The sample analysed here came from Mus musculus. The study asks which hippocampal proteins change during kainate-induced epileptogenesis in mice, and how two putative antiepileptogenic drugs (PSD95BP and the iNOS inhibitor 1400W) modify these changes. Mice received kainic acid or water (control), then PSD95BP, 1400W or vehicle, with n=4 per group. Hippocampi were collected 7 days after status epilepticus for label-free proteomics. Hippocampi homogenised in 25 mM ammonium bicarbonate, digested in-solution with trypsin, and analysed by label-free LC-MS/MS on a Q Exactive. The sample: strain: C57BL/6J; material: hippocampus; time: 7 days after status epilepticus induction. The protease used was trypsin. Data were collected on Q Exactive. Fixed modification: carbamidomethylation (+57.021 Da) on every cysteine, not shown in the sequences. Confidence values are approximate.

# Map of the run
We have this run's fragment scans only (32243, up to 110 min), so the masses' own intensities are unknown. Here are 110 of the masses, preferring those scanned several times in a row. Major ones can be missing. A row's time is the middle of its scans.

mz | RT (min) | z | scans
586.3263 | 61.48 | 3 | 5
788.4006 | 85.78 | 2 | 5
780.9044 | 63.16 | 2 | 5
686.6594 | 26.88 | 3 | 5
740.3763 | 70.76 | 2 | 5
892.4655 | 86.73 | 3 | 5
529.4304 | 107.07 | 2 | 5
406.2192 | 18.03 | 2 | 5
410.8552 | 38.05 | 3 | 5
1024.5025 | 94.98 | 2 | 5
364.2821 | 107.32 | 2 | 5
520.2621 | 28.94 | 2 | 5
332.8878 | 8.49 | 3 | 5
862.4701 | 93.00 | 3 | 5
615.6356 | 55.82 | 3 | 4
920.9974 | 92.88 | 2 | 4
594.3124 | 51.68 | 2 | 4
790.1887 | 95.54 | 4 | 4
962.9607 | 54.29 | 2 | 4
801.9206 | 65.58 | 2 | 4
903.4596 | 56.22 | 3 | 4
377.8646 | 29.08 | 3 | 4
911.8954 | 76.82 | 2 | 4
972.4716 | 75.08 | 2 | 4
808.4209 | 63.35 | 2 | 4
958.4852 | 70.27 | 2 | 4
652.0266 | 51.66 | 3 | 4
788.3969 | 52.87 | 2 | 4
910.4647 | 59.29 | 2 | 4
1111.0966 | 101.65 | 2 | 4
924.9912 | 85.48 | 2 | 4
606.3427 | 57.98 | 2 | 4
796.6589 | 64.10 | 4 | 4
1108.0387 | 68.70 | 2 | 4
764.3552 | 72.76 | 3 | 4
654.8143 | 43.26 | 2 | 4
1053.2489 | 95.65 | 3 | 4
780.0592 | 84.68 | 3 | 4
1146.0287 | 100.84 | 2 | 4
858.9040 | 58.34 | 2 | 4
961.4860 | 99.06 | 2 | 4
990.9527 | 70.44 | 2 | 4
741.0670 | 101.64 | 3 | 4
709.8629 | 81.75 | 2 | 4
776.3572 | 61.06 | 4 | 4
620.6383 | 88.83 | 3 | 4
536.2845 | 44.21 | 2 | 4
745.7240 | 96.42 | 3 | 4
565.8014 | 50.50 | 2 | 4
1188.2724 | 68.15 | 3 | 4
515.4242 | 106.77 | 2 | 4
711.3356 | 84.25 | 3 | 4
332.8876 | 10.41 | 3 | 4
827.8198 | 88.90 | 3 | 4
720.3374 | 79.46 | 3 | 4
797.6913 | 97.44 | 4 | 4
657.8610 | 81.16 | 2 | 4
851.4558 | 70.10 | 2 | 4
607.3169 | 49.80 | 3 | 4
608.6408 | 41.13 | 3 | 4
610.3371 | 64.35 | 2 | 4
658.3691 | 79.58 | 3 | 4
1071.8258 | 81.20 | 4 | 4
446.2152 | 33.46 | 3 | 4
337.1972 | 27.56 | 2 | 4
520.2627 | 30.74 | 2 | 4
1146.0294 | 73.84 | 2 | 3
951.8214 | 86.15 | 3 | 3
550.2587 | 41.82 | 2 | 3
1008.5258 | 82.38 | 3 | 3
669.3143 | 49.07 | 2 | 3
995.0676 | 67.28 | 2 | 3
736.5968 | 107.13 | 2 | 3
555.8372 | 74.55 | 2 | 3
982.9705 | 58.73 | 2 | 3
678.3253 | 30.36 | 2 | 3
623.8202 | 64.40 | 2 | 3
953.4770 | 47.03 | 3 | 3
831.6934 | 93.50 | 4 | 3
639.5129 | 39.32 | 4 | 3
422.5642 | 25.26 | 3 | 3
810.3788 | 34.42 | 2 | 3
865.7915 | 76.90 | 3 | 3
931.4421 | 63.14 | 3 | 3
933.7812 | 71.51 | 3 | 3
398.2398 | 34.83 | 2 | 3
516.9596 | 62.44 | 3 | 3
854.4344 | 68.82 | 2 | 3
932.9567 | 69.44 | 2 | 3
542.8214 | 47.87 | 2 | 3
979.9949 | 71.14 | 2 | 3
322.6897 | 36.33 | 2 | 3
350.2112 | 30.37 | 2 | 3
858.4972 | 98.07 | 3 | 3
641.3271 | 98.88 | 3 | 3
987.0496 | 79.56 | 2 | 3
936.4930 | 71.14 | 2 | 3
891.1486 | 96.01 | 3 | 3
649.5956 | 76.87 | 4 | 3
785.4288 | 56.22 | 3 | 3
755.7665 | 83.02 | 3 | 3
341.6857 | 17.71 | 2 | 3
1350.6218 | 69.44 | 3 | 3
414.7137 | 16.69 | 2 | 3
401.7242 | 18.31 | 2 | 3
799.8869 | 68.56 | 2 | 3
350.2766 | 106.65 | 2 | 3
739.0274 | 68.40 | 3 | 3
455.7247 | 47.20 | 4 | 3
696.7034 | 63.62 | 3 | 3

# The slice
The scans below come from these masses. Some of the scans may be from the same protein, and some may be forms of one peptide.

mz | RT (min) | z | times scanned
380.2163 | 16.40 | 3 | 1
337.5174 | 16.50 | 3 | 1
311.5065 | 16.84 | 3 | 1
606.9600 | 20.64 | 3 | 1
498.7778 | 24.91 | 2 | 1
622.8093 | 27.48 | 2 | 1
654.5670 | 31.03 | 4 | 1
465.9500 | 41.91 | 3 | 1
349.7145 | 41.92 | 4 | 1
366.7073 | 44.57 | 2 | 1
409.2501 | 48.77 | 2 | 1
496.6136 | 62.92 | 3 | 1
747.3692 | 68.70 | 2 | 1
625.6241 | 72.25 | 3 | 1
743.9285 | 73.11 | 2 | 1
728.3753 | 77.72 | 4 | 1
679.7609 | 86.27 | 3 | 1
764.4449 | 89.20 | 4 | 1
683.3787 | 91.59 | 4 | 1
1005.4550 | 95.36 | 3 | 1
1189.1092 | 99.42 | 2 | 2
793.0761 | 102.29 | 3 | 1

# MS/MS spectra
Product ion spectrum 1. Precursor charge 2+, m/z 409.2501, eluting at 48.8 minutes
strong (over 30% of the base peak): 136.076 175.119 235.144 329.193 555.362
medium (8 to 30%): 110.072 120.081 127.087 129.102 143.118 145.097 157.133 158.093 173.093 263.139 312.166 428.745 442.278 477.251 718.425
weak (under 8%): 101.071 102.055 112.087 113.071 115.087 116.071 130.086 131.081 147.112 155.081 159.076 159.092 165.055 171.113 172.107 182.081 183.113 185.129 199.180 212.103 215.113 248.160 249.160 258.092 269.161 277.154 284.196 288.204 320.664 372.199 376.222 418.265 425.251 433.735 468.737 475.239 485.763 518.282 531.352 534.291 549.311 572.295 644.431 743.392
Rank 1: VYLLPGR [confident]
From: Protein piccolo (Pclo, Q9QYX7)
Explained peaks: 136.076: Y immonium | 555.362: y5 | 235.144: a2 | 175.119: y1 | 329.193: y3 | 312.166: y3-NH3 | 442.278: y4 | 263.139: b2 | 718.425: y6 | 158.093: y1-NH3 | 127.087: int. PG-CO | 249.160: int. YL-CO | 112.087: R-NH3 immonium | 155.081: int. PG | 215.113: y2-NH3 | 277.154: int. YL | 425.251: y4-NH3 | 376.222: b3

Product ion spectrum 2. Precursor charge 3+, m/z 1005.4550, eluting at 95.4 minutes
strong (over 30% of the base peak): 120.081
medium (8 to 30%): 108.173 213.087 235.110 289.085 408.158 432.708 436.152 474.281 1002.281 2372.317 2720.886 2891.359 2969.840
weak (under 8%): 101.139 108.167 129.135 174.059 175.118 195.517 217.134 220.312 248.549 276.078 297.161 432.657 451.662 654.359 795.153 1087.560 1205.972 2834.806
Rank 1: [Acetyl]-MDFLEEPFPDVGTYEDFHTIDWLR [fairly confident]
From: H(+)/Cl(-) exchange transporter 4 (Clcn4, Q61418)
Explained peaks: 120.081: F immonium | 436.152: b3 | 213.087: int. PD | 474.281: y3 | 289.085: b2 | 408.158: a3 | 1087.560: y8 | 174.059: b1 | 175.118: y1

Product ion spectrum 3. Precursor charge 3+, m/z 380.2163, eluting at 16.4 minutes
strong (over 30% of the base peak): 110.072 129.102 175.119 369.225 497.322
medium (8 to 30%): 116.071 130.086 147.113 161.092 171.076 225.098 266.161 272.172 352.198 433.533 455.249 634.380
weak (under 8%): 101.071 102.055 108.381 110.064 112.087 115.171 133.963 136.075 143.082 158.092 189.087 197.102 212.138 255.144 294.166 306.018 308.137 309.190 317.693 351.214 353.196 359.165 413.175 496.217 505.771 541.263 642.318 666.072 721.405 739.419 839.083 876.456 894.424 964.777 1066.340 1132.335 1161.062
Rank 1: KTSTSHKPPR [confident]
From: Microtubule-associated protein 6 (Map6, Q7TSJ2)
Explained peaks: 110.072: H immonium | 369.225: y3 | 175.119: y1 | 497.322: y4 | 352.198: y3-NH3 | 225.098: int. SH | 272.172: y2 | 266.161: int. HK | 171.076: int. TS-H2O | 634.380: y5 | 161.092: int. TS-CO | 455.249: y8++ | 721.405: y6 | 112.087: R-NH3 immonium | 189.087: int. TS | 505.771: y9++ | 317.693: y5++ | 158.092: y1-NH3 | 642.318: b6 | 351.214: y3-H2O | 255.144: y2-NH3 | 197.102: int. SH-CO | 212.138: b2-H2O | 353.196: int. SHK | 413.175: int. STSH

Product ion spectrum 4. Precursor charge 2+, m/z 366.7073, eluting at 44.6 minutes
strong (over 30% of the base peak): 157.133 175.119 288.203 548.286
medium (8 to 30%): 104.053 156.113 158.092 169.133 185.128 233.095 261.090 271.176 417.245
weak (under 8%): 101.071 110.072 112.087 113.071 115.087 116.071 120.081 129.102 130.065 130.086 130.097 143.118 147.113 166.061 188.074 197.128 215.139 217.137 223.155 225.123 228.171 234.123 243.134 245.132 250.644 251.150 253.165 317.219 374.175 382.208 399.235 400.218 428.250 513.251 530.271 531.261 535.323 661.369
Rank 1: ALLCAGK [leaning]
From: Bone morphogenetic protein 3 (Bmp3, A0A0G2JEU2), if the peptide is right
Explained peaks: 157.133: a2 | 548.286: y5 | 185.128: b2 | 661.369: y6 | 129.102: y1-H2O | 531.261: y5-NH3 | 147.113: y1 | 130.086: y1-NH3

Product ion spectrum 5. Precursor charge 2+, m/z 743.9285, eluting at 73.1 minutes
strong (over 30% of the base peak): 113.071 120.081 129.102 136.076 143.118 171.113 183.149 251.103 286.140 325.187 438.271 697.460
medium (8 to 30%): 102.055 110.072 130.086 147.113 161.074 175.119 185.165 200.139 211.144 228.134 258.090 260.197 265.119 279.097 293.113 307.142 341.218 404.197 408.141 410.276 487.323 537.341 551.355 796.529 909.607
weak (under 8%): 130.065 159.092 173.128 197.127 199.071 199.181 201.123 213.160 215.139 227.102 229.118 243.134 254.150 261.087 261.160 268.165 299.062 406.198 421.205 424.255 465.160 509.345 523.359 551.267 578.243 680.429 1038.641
Rank 1: GIDYEIVPINLIK [confident]
From: Maleylacetoacetate isomerase (Gstz1, Q9WVL0)
Explained peaks: 143.118: a2 | 136.076: Y immonium | 697.460: y6 | 438.271: int. PINL | 325.187: int. PIN | 286.140: b3 | 171.113: b2 | 129.102: y1-H2O | 408.141: int. DYE | 796.529: y7 | 487.323: y4 | 147.113: y1 | 341.218: int. INL | 551.355: int. PINLI | 909.607: y8 | 130.086: y1-NH3 | 260.197: y2 | 102.055: E immonium | 578.243: b5 | 406.198: int. YEI | 680.429: y6-NH3 | 424.255: int. VPIN

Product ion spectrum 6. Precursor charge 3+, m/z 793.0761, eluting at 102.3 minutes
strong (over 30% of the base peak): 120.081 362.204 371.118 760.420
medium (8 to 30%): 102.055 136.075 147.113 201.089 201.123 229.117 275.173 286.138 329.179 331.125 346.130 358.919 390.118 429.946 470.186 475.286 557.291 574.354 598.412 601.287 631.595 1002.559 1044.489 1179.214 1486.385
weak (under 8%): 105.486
Rank 1: LDTFRGVAFVGGFSYADVLGSAK [fairly confident]; or ESGDVLLSGADIFAELGEVISGAK [doubtful]
From: Phosphoribosylformylglycinamidine synthase (Pfas, Q5SUR0)
Explained peaks for the leading candidate: 120.081: F immonium | 760.420: y8 | 362.204: y4 | 201.123: a2 | 475.286: y5 | 229.117: b2 | 147.113: y1 | 574.354: y6 | 136.075: Y immonium | 286.138: int. ADV | 329.179: int. LGSA

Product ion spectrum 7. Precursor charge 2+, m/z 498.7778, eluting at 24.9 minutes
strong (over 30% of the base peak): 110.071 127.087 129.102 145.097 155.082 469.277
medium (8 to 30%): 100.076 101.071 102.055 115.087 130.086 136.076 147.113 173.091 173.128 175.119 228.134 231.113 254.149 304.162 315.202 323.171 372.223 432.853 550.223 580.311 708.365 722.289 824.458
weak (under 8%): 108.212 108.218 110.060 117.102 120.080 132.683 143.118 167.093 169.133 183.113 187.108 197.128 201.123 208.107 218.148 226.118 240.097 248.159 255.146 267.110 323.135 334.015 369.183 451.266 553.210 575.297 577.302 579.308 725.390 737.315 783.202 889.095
Rank 1: ATVQQPGPAK [confident]
From: Protein piccolo (Pclo, Q9QYX7)
Explained peaks: 469.277: y5 | 129.102: y1-H2O | 155.082: b2-H2O | 145.097: a2 | 147.113: y1 | 372.223: y4 | 580.311: y6-NH3 | 315.202: y3 | 173.091: b2 | 228.134: int. VQ | 323.171: int. PGPA | 708.365: y7-NH3 | 101.071: Q immonium | 130.086: y1-NH3 | 824.458: y8 | 254.149: b3-H2O | 725.390: y7 | 226.118: int. QP | 201.123: y2-NH3 | 218.148: y2

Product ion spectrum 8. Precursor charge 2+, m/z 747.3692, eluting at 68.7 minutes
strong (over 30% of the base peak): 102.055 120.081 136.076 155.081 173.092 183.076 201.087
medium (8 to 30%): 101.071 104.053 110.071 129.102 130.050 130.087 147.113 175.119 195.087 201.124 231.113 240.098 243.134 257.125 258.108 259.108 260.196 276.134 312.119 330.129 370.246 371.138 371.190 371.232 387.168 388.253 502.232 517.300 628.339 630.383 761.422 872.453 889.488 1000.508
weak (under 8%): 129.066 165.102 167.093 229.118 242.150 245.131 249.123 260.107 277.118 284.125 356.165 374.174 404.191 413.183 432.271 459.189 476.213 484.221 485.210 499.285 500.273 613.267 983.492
Rank 1: EAEFQQMLEQLK [confident]
From: Sodium channel protein type 2 subunit alpha (Scn2a, B1AWN6) (or a close relative)
Explained peaks: 120.081: F immonium | 102.055: a1 | 183.076: b2-H2O | 173.092: a2 | 201.087: b2 | 129.102: y1-H2O | 147.113: y1 | 101.071: Q immonium | 761.422: y6 | 276.134: int. FQ | 330.129: b3 | 517.300: y4 | 630.383: y5 | 312.119: b3-H2O | 130.087: y1-NH3 | 260.196: y2 | 872.453: y7-NH3 | 371.190: int. LEQ | 240.098: int. EQ-H2O | 388.253: y3 | 257.125: int. QQ | 259.108: int. EF-H2O | 371.232: y3-NH3 | 370.246: y3-H2O | 889.488: y7 | 104.053: M immonium | 1000.508: y8-NH3 | 502.232: int. QMLE | 258.108: int. EQ | 243.134: int. LE | 277.118: int. EF | 249.123: int. EF-CO | 499.285: y4-H2O | 260.107: int. QM | 404.191: int. FQQ | 242.150: int. QL | 459.189: b4-H2O | 356.165: int. MLE-H2O | 476.213: int. AEFQ | 500.273: y4-NH3 | 374.174: int. MLE | 245.131: int. ML

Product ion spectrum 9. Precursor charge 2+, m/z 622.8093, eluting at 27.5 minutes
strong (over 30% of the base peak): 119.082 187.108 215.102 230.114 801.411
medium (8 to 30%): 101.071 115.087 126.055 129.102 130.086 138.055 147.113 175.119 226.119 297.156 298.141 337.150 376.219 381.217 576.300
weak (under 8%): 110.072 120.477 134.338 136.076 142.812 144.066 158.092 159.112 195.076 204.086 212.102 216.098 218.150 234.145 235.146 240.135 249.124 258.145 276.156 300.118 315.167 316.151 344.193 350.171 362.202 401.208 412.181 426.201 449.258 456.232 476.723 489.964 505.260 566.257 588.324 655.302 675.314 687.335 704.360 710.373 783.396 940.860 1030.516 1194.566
Rank 1: DVTQPQAEGTAK [confident]
From: Protein piccolo (Pclo, Q9QYX7)
Explained peaks: 187.108: a2 | 801.411: y8 | 215.102: b2 | 230.114: int. TQ | 101.071: Q immonium | 147.113: y1 | 376.219: y4 | 129.102: y1-H2O | 576.300: y6 | 226.119: int. QP | 298.141: b3-H2O | 297.156: int. PQA | 130.086: y1-NH3 | 426.201: b4-H2O | 212.102: int. TQ-H2O | 316.151: b3 | 505.260: y5 | 401.208: y8++ | 687.335: y7-NH3 | 218.150: y2 | 1030.516: y10 | 456.232: y9-H2O++ | 704.360: y7 | 783.396: y8-H2O

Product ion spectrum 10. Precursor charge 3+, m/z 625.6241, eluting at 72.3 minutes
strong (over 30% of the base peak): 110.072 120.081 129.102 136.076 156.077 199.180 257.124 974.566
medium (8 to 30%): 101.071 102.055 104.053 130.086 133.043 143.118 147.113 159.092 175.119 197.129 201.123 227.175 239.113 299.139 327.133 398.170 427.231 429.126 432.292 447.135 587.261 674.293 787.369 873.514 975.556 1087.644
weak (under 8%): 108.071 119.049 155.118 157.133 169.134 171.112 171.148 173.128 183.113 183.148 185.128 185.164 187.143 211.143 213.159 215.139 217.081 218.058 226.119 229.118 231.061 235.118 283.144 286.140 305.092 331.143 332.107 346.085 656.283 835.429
Rank 1: YYALCGFGGVLSCGLTH [confident]
From: Solute carrier family 25 member 3 (Slc25a3, Q8VEM8)
Explained peaks: 136.076: Y immonium | 120.081: F immonium | 110.072: H immonium | 156.077: y1 | 257.124: y2 | 674.293: y6 | 299.139: a2 | 398.170: b3 | 327.133: b2 | 201.123: int. LS | 133.043: C(cam) immonium | 143.118: int. GL-CO | 587.261: y5 | 239.113: y2-H2O | 787.369: y7 | 427.231: y4 | 197.129: int. LT-H2O | 331.143: int. LCG | 187.143: int. LT-CO | 215.139: int. LT | 173.128: int. LS-CO | 183.113: int. LS-H2O | 157.133: int. AL-CO | 656.283: y6-H2O | 185.128: int. AL | 213.159: int. VL | 185.164: int. VL-CO | 305.092: int. SCG | 171.112: int. GL | 218.058: int. CG

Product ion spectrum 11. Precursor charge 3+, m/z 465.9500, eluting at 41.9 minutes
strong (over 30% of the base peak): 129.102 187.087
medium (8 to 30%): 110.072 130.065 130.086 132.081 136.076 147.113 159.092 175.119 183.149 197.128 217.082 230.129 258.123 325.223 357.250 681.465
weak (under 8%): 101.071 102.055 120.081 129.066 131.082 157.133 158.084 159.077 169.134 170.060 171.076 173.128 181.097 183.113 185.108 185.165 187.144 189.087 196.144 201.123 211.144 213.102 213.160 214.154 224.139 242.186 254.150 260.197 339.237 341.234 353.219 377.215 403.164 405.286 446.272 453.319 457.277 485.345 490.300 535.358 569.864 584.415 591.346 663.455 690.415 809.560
Rank 1: AWTDIKPVKPIK [confident]
From: Microtubule-associated protein 6 (Map6, Q7TSJ2)
Explained peaks: 129.102: y1-H2O | 357.250: y3 | 681.465: y6 | 230.129: a2 | 147.113: y1 | 159.092: W immonium | 130.086: y1-NH3 | 325.223: int. KPV | 258.123: b2 | 485.345: y4 | 809.560: y7 | 242.186: y2-H2O | 260.197: y2 | 339.237: y3-H2O | 535.358: int. PVKPI | 569.864: y10++ | 341.234: y6++ | 405.286: y7++ | 453.319: int. KPVK | 584.415: y5 | 403.164: int. WTD

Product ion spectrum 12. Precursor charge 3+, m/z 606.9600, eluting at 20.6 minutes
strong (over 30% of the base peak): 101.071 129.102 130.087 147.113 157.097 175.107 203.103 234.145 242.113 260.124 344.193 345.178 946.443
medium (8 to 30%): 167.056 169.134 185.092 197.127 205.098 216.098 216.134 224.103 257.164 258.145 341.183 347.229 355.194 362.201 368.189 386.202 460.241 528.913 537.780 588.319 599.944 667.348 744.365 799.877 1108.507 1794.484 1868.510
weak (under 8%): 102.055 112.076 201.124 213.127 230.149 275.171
Rank 1: TTEGPSATKPDDKEQSK [fairly confident]
From: Microtubule-associated protein 6 (Map6, Q7TSJ2)
Explained peaks: 129.102: y1-H2O | 234.145: y2 | 130.087: y1-NH3 | 101.071: Q immonium | 175.107: a2 | 203.103: b2 | 242.113: int. GPS | 260.124: int. SAT | 946.443: y8 | 344.193: y3-H2O | 345.178: y3-NH3 | 147.113: y1 | 185.092: b2-H2O | 216.134: y2-H2O | 744.365: y14++ | 799.877: y15-H2O++ | 386.202: int. KEQ | 362.201: y3 | 224.103: int. GPS-H2O | 537.780: y9++ | 216.098: int. QS | 368.189: int. KEQ-H2O | 341.183: int. KPD | 258.145: int. KE | 102.055: E immonium | 230.149: int. TK

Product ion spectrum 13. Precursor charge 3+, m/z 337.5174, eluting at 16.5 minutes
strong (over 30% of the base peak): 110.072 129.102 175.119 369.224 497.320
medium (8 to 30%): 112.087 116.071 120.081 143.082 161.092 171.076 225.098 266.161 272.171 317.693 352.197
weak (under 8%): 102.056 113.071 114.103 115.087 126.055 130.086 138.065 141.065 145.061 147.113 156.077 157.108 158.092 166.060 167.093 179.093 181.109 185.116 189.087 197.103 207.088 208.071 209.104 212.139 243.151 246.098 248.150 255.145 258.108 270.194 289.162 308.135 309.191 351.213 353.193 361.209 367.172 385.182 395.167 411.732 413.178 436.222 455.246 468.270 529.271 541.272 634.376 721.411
Against scan 3, the neutral mass is about 128.10 Da lighter. Recurring here: that scan's y1, y2, y3, y4, y5, y5++, y6 and y8++.
Rank 1: TSTSHKPPR [confident]
From: Microtubule-associated protein 6 (Map6, Q7TSJ2)
Explained peaks: 110.072: H immonium | 369.224: y3 | 175.119: y1 | 497.320: y4 | 161.092: a2 | 225.098: int. SH | 266.161: int. HK | 272.171: y2 | 352.197: y3-NH3 | 317.693: y5++ | 171.076: b2-H2O | 112.087: R-NH3 immonium | 361.209: y6++ | 351.213: y3-H2O | 197.103: int. SH-CO | 189.087: b2 | 455.246: y8++ | 721.411: y6 | 353.193: int. SHK | 158.092: y1-NH3 | 634.376: y5 | 411.732: y7++ | 255.145: y2-NH3 | 207.088: int. SH-H2O | 157.108: y1-H2O | 185.116: y3++ | 413.178: int. STSH

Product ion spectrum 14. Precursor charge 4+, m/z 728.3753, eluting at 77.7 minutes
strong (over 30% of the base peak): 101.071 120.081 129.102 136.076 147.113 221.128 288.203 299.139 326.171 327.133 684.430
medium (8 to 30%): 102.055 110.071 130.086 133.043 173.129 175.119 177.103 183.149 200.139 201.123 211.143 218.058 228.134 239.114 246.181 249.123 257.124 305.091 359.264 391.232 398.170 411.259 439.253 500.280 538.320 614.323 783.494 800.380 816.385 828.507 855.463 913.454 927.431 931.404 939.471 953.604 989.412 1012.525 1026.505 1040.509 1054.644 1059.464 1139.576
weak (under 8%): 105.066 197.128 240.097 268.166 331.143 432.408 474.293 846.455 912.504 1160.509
Rank 1: YYALCGFGGVLSCGLTHTAVVPLDLVK [fairly confident]
From: Solute carrier family 25 member 3 (Slc25a3, Q8VEM8)
Explained peaks: 120.081: F immonium | 136.076: Y immonium | 326.171: int. PLD | 684.430: y6 | 129.102: y1-H2O | 299.139: a2 | 147.113: y1 | 327.133: b2 | 398.170: b3 | 439.253: int. PLDL | 133.043: C(cam) immonium | 855.463: y16++ | 246.181: y2 | 130.086: y1-NH3 | 110.071: H immonium | 201.123: int. LS | 239.114: int. TH | 173.129: int. LS-CO | 218.058: int. CG | 183.149: int. PL-CO | 359.264: y3 | 783.494: y7 | 538.320: int. PLDLV | 989.412: b9 | 953.604: y9 | 1054.644: y10 | 211.143: int. PL | 305.091: int. SCG | 474.293: y4 | 331.143: int. LCG | 846.455: y16-H2O++ | 197.128: int. VP

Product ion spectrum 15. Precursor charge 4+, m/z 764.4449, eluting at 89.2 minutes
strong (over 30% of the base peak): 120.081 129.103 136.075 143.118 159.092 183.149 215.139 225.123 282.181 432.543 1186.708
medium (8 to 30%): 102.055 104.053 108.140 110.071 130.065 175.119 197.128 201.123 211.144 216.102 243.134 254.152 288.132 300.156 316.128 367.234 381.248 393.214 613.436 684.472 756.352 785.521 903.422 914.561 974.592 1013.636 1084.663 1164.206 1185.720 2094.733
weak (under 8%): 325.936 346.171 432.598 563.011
Rank 1: ELGIWEPLAVKLQTYKTAVETAVLLLR [fairly confident]
From: T-complex protein 1 subunit gamma (Cct3, P80318)
Explained peaks: 159.092: W immonium | 215.139: a2 | 225.123: b2-H2O | 136.075: Y immonium | 183.149: int. PL-CO | 282.181: int. PLA | 914.561: y8 | 1164.206: y21++ | 211.144: int. PL | 1185.720: y11 | 785.521: y7 | 288.132: int. WE-CO | 300.156: b3 | 175.119: y1 | 243.134: b2 | 102.055: a1 | 1084.663: y10 | 1013.636: y9 | 613.436: y5 | 316.128: int. WE | 393.214: int. TYK | 684.472: y6 | 381.248: int. PLAV

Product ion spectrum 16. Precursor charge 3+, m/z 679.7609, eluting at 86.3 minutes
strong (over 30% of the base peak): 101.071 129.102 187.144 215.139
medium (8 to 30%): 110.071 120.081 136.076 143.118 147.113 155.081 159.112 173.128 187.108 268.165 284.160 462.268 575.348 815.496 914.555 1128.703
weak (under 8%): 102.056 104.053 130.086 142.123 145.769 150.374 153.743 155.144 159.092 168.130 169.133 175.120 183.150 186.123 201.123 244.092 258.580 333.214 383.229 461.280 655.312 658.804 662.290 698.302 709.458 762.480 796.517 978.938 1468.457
Rank 1: TISVIPGLKTIVGALIQSVK [fairly confident]
From: Sodium channel protein type 2 subunit alpha (Scn2a, B1AWN6) (or a close relative)
Explained peaks: 187.144: a2 | 129.102: y1-H2O | 101.071: Q immonium | 215.139: b2 | 815.496: y8 | 284.160: b3-H2O | 268.165: int. IPG | 914.555: y9 | 1128.703: y11 | 147.113: y1 | 383.229: b4-H2O | 333.214: y3 | 762.480: y15++ | 461.280: y4 | 130.086: y1-NH3

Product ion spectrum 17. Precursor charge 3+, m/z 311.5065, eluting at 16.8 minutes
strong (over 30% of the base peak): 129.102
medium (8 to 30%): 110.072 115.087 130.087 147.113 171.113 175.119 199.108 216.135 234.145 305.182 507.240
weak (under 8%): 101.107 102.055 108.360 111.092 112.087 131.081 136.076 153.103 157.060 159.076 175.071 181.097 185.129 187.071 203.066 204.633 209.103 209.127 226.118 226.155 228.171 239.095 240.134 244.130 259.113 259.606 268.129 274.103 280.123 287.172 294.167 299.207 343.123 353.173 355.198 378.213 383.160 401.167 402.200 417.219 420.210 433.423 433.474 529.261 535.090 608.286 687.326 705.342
Rank 1: VKPTSDASK [confident]
From: Microtubule-associated protein 6 (Map6, Q7TSJ2)
Explained peaks: 129.102: y1-H2O | 147.113: y1 | 234.145: y2 | 130.087: y1-NH3 | 305.182: y3 | 216.135: y2-H2O | 507.240: y5 | 705.342: y7 | 420.210: y4 | 608.286: y6 | 401.167: int. PTSD | 101.107: K immonium | 687.326: y7-H2O | 228.171: b2 | 274.103: int. SDA | 353.173: y7++ | 417.219: y8++ | 287.172: y3-H2O | 204.633: b4-H2O++ | 402.200: y4-H2O

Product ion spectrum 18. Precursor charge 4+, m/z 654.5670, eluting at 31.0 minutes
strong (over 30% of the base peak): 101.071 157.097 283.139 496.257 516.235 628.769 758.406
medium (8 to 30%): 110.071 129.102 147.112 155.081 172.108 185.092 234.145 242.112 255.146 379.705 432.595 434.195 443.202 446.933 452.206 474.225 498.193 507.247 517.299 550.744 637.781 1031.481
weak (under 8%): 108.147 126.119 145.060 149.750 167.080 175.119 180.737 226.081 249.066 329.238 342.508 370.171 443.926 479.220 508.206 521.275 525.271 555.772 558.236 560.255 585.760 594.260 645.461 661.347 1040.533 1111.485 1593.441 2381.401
Rank 1: GAHAHSGPTSAGSSSVPSPGQPGSPSVSK [fairly confident]
From: Protein piccolo (Pclo, Q9QYX7)
Explained peaks: 758.406: y8 | 283.139: int. PGQ | 101.071: a2 | 516.235: b12++ | 517.299: y5 | 234.145: y2 | 129.102: y1-H2O | 443.202: b10-H2O++ | 147.112: y1 | 110.071: H immonium | 550.744: b13-H2O++ | 242.112: int. SGP | 637.781: b15-H2O++ | 452.206: b10++ | 474.225: b5 | 379.705: y8++ | 661.347: y7 | 594.260: b14-H2O++ | 555.772: y12-NH3++ | 370.171: int. SPGQ | 1040.533: y11

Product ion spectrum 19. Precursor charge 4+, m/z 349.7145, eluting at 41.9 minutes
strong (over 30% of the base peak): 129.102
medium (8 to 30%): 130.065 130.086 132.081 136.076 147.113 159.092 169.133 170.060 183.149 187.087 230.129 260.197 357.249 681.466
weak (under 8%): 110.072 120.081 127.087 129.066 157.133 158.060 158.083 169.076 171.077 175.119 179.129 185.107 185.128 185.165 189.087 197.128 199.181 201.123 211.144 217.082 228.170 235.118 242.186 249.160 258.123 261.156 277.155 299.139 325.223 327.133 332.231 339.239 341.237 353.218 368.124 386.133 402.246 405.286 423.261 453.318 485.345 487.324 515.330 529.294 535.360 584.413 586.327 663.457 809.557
Same neutral mass as scan 11, in a different charge state and at about the same time. Recurring here: scan 11's y2, y3, y4, y5, y6, y6++, y7 and y7++.
Rank 1: AWTDIKPVKPIK [confident]
From: Microtubule-associated protein 6 (Map6, Q7TSJ2)
Explained peaks: 129.102: y1-H2O | 159.092: W immonium | 147.113: y1 | 357.249: y3 | 681.466: y6 | 260.197: y2 | 130.086: y1-NH3 | 230.129: a2 | 325.223: int. KPV | 485.345: y4 | 258.123: b2 | 242.186: y2-H2O | 339.239: y3-H2O | 341.237: y6++ | 179.129: y3++ | 535.360: int. PVKPI | 584.413: y5 | 453.318: int. KPVK | 405.286: y7++ | 809.557: y7

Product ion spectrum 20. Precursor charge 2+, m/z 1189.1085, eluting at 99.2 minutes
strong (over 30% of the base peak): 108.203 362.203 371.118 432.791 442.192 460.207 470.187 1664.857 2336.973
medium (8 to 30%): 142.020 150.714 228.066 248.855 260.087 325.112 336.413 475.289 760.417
Same neutral mass as scan 6, in a different charge state, but 3 min earlier. Recurring here: that scan's y4, y5 and y8.
Rank 1: LDTFRGVAFVGGFSYADVLGSAK [tentative]
From: Phosphoribosylformylglycinamidine synthase (Pfas, Q5SUR0), if the peptide is right
Explained peaks: 362.203: y4 | 475.289: y5 | 760.417: y8

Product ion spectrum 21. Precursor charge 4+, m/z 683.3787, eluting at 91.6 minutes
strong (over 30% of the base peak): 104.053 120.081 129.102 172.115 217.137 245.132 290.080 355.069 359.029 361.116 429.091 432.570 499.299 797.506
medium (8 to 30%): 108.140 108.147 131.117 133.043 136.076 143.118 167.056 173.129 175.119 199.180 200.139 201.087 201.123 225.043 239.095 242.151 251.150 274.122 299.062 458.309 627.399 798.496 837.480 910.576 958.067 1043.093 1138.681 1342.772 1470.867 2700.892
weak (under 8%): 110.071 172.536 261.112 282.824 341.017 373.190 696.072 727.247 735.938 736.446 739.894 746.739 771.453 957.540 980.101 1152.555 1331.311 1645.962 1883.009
Rank 1: MLLCEAVAAVMAKGFDILGIKPVQR [fairly confident]
From: Arginine--tRNA ligase, cytoplasmic (Rars1, Q9D0I9)
Explained peaks: 217.137: a2 | 245.132: b2 | 104.053: M immonium | 797.506: y7 | 499.299: y4 | 120.081: F immonium | 361.116: int. CEA | 1342.772: y12 | 910.576: y8 | 175.119: y1 | 627.399: y5 | 133.043: C(cam) immonium | 1138.681: y10 | 1470.867: y13 | 736.446: y13++ M+1 | 771.453: y14++ | 373.190: int. AAVM | 957.540: y18++ | 735.938: y13++

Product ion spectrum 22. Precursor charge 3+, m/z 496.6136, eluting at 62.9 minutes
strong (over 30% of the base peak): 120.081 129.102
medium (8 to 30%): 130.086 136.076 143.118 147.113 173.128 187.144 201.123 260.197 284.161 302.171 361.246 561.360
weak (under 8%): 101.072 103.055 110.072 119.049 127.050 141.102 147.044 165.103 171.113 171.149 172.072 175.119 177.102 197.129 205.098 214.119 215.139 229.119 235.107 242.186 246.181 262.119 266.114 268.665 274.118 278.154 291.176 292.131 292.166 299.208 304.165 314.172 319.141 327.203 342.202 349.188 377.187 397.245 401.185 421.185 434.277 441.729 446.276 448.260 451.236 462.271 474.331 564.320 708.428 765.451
Rank 1: YKGIFNGFSITLK [confident]
From: Solute carrier family 25 member 3 (Slc25a3, Q8VEM8)
Explained peaks: 120.081: F immonium | 129.102: y1-H2O | 147.113: y1 | 136.076: Y immonium | 561.360: y5 | 361.246: y3 | 173.128: int. SI-CO | 130.086: y1-NH3 | 187.144: int. IT-CO | 201.123: int. SI | 260.197: y2 | 143.118: int. GI-CO | 284.161: int. SIT-H2O | 302.171: int. SIT | 177.102: int. GF-CO | 215.139: int. IT | 292.166: b2 | 474.331: y4 | 319.141: int. FNG | 274.118: int. GFS-H2O | 434.277: a4 | 765.451: y7 | 171.113: int. GI | 349.188: b3 | 172.072: int. NG | 197.129: int. IT-H2O | 242.186: y2-H2O | 299.208: int. KGI | 708.428: y6 | 205.098: int. GF | 235.107: int. FS | 462.271: b4 | 292.131: int. GFS | 262.119: int. FN | 446.276: int. KGIF

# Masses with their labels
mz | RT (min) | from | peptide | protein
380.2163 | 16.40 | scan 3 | KTSTSHKPPR | Map6
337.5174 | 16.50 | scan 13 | TSTSHKPPR | Map6
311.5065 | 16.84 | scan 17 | VKPTSDASK | Map6
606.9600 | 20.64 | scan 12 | TTEGPSATKPDDKEQSK | Map6
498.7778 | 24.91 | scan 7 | ATVQQPGPAK | Pclo
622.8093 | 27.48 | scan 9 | DVTQPQAEGTAK | Pclo
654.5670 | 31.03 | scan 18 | GAHAHSGPTSAGSSSVPSPGQPGSPSVSK | Pclo
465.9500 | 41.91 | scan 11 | AWTDIKPVKPIK | Map6
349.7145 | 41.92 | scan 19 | AWTDIKPVKPIK | Map6
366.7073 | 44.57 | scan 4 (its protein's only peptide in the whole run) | ALLCAGK (uncertain) | Bmp3, if the peptide is right (rests on one peptide)
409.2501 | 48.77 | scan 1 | VYLLPGR | Pclo
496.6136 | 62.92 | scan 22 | YKGIFNGFSITLK | Slc25a3
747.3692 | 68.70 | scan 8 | EAEFQQMLEQLK | Scn2a (or a close relative)
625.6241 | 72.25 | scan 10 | YYALCGFGGVLSCGLTH | Slc25a3
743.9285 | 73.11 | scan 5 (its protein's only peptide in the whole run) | GIDYEIVPINLIK | Gstz1 (rests on one peptide)
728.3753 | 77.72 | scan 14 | YYALCGFGGVLSCGLTHTAVVPLDLVK | Slc25a3
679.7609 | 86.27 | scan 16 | TISVIPGLKTIVGALIQSVK | Scn2a (or a close relative)
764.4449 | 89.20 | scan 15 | ELGIWEPLAVKLQTYKTAVETAVLLLR | Cct3
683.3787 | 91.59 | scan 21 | MLLCEAVAAVMAKGFDILGIKPVQR | Rars1
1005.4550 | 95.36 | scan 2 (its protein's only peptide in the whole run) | [Acetyl]-MDFLEEPFPDVGTYEDFHTIDWLR | Clcn4 (rests on one peptide)
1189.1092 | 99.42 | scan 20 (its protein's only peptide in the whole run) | LDTFRGVAFVGGFSYADVLGSAK (uncertain) | Pfas, if the peptide is right (rests on one peptide)
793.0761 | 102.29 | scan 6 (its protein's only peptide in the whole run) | LDTFRGVAFVGGFSYADVLGSAK | Pfas (rests on one peptide)

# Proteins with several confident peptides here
- Scans 1, 7, 9 and 18: 4 peptides of Protein piccolo (Pclo, Q9QYX7). These scans cover residues 279-288, 1253-1264, 4575-4603 and 4662-4668 of its 5068 residues.
- Scans 3, 11, 12, 13, 17 and 19: 5 peptides of Microtubule-associated protein 6 (Map6, Q7TSJ2). These scans cover residues 436-447, 515-524, 541-557 and 571-579 of its 906 residues.
- Scans 8 and 16: 2 peptides of Sodium channel protein type 2 subunit alpha (Scn2a, B1AWN6). These scans cover residues 227-246 and 443-454 of its 2006 residues. Each could also come from a close relative.
- Scans 10, 14 and 22: 3 peptides of Solute carrier family 25 member 3 (Slc25a3, Q8VEM8). These scans cover residues 59-85 and 95-107 of its 357 residues.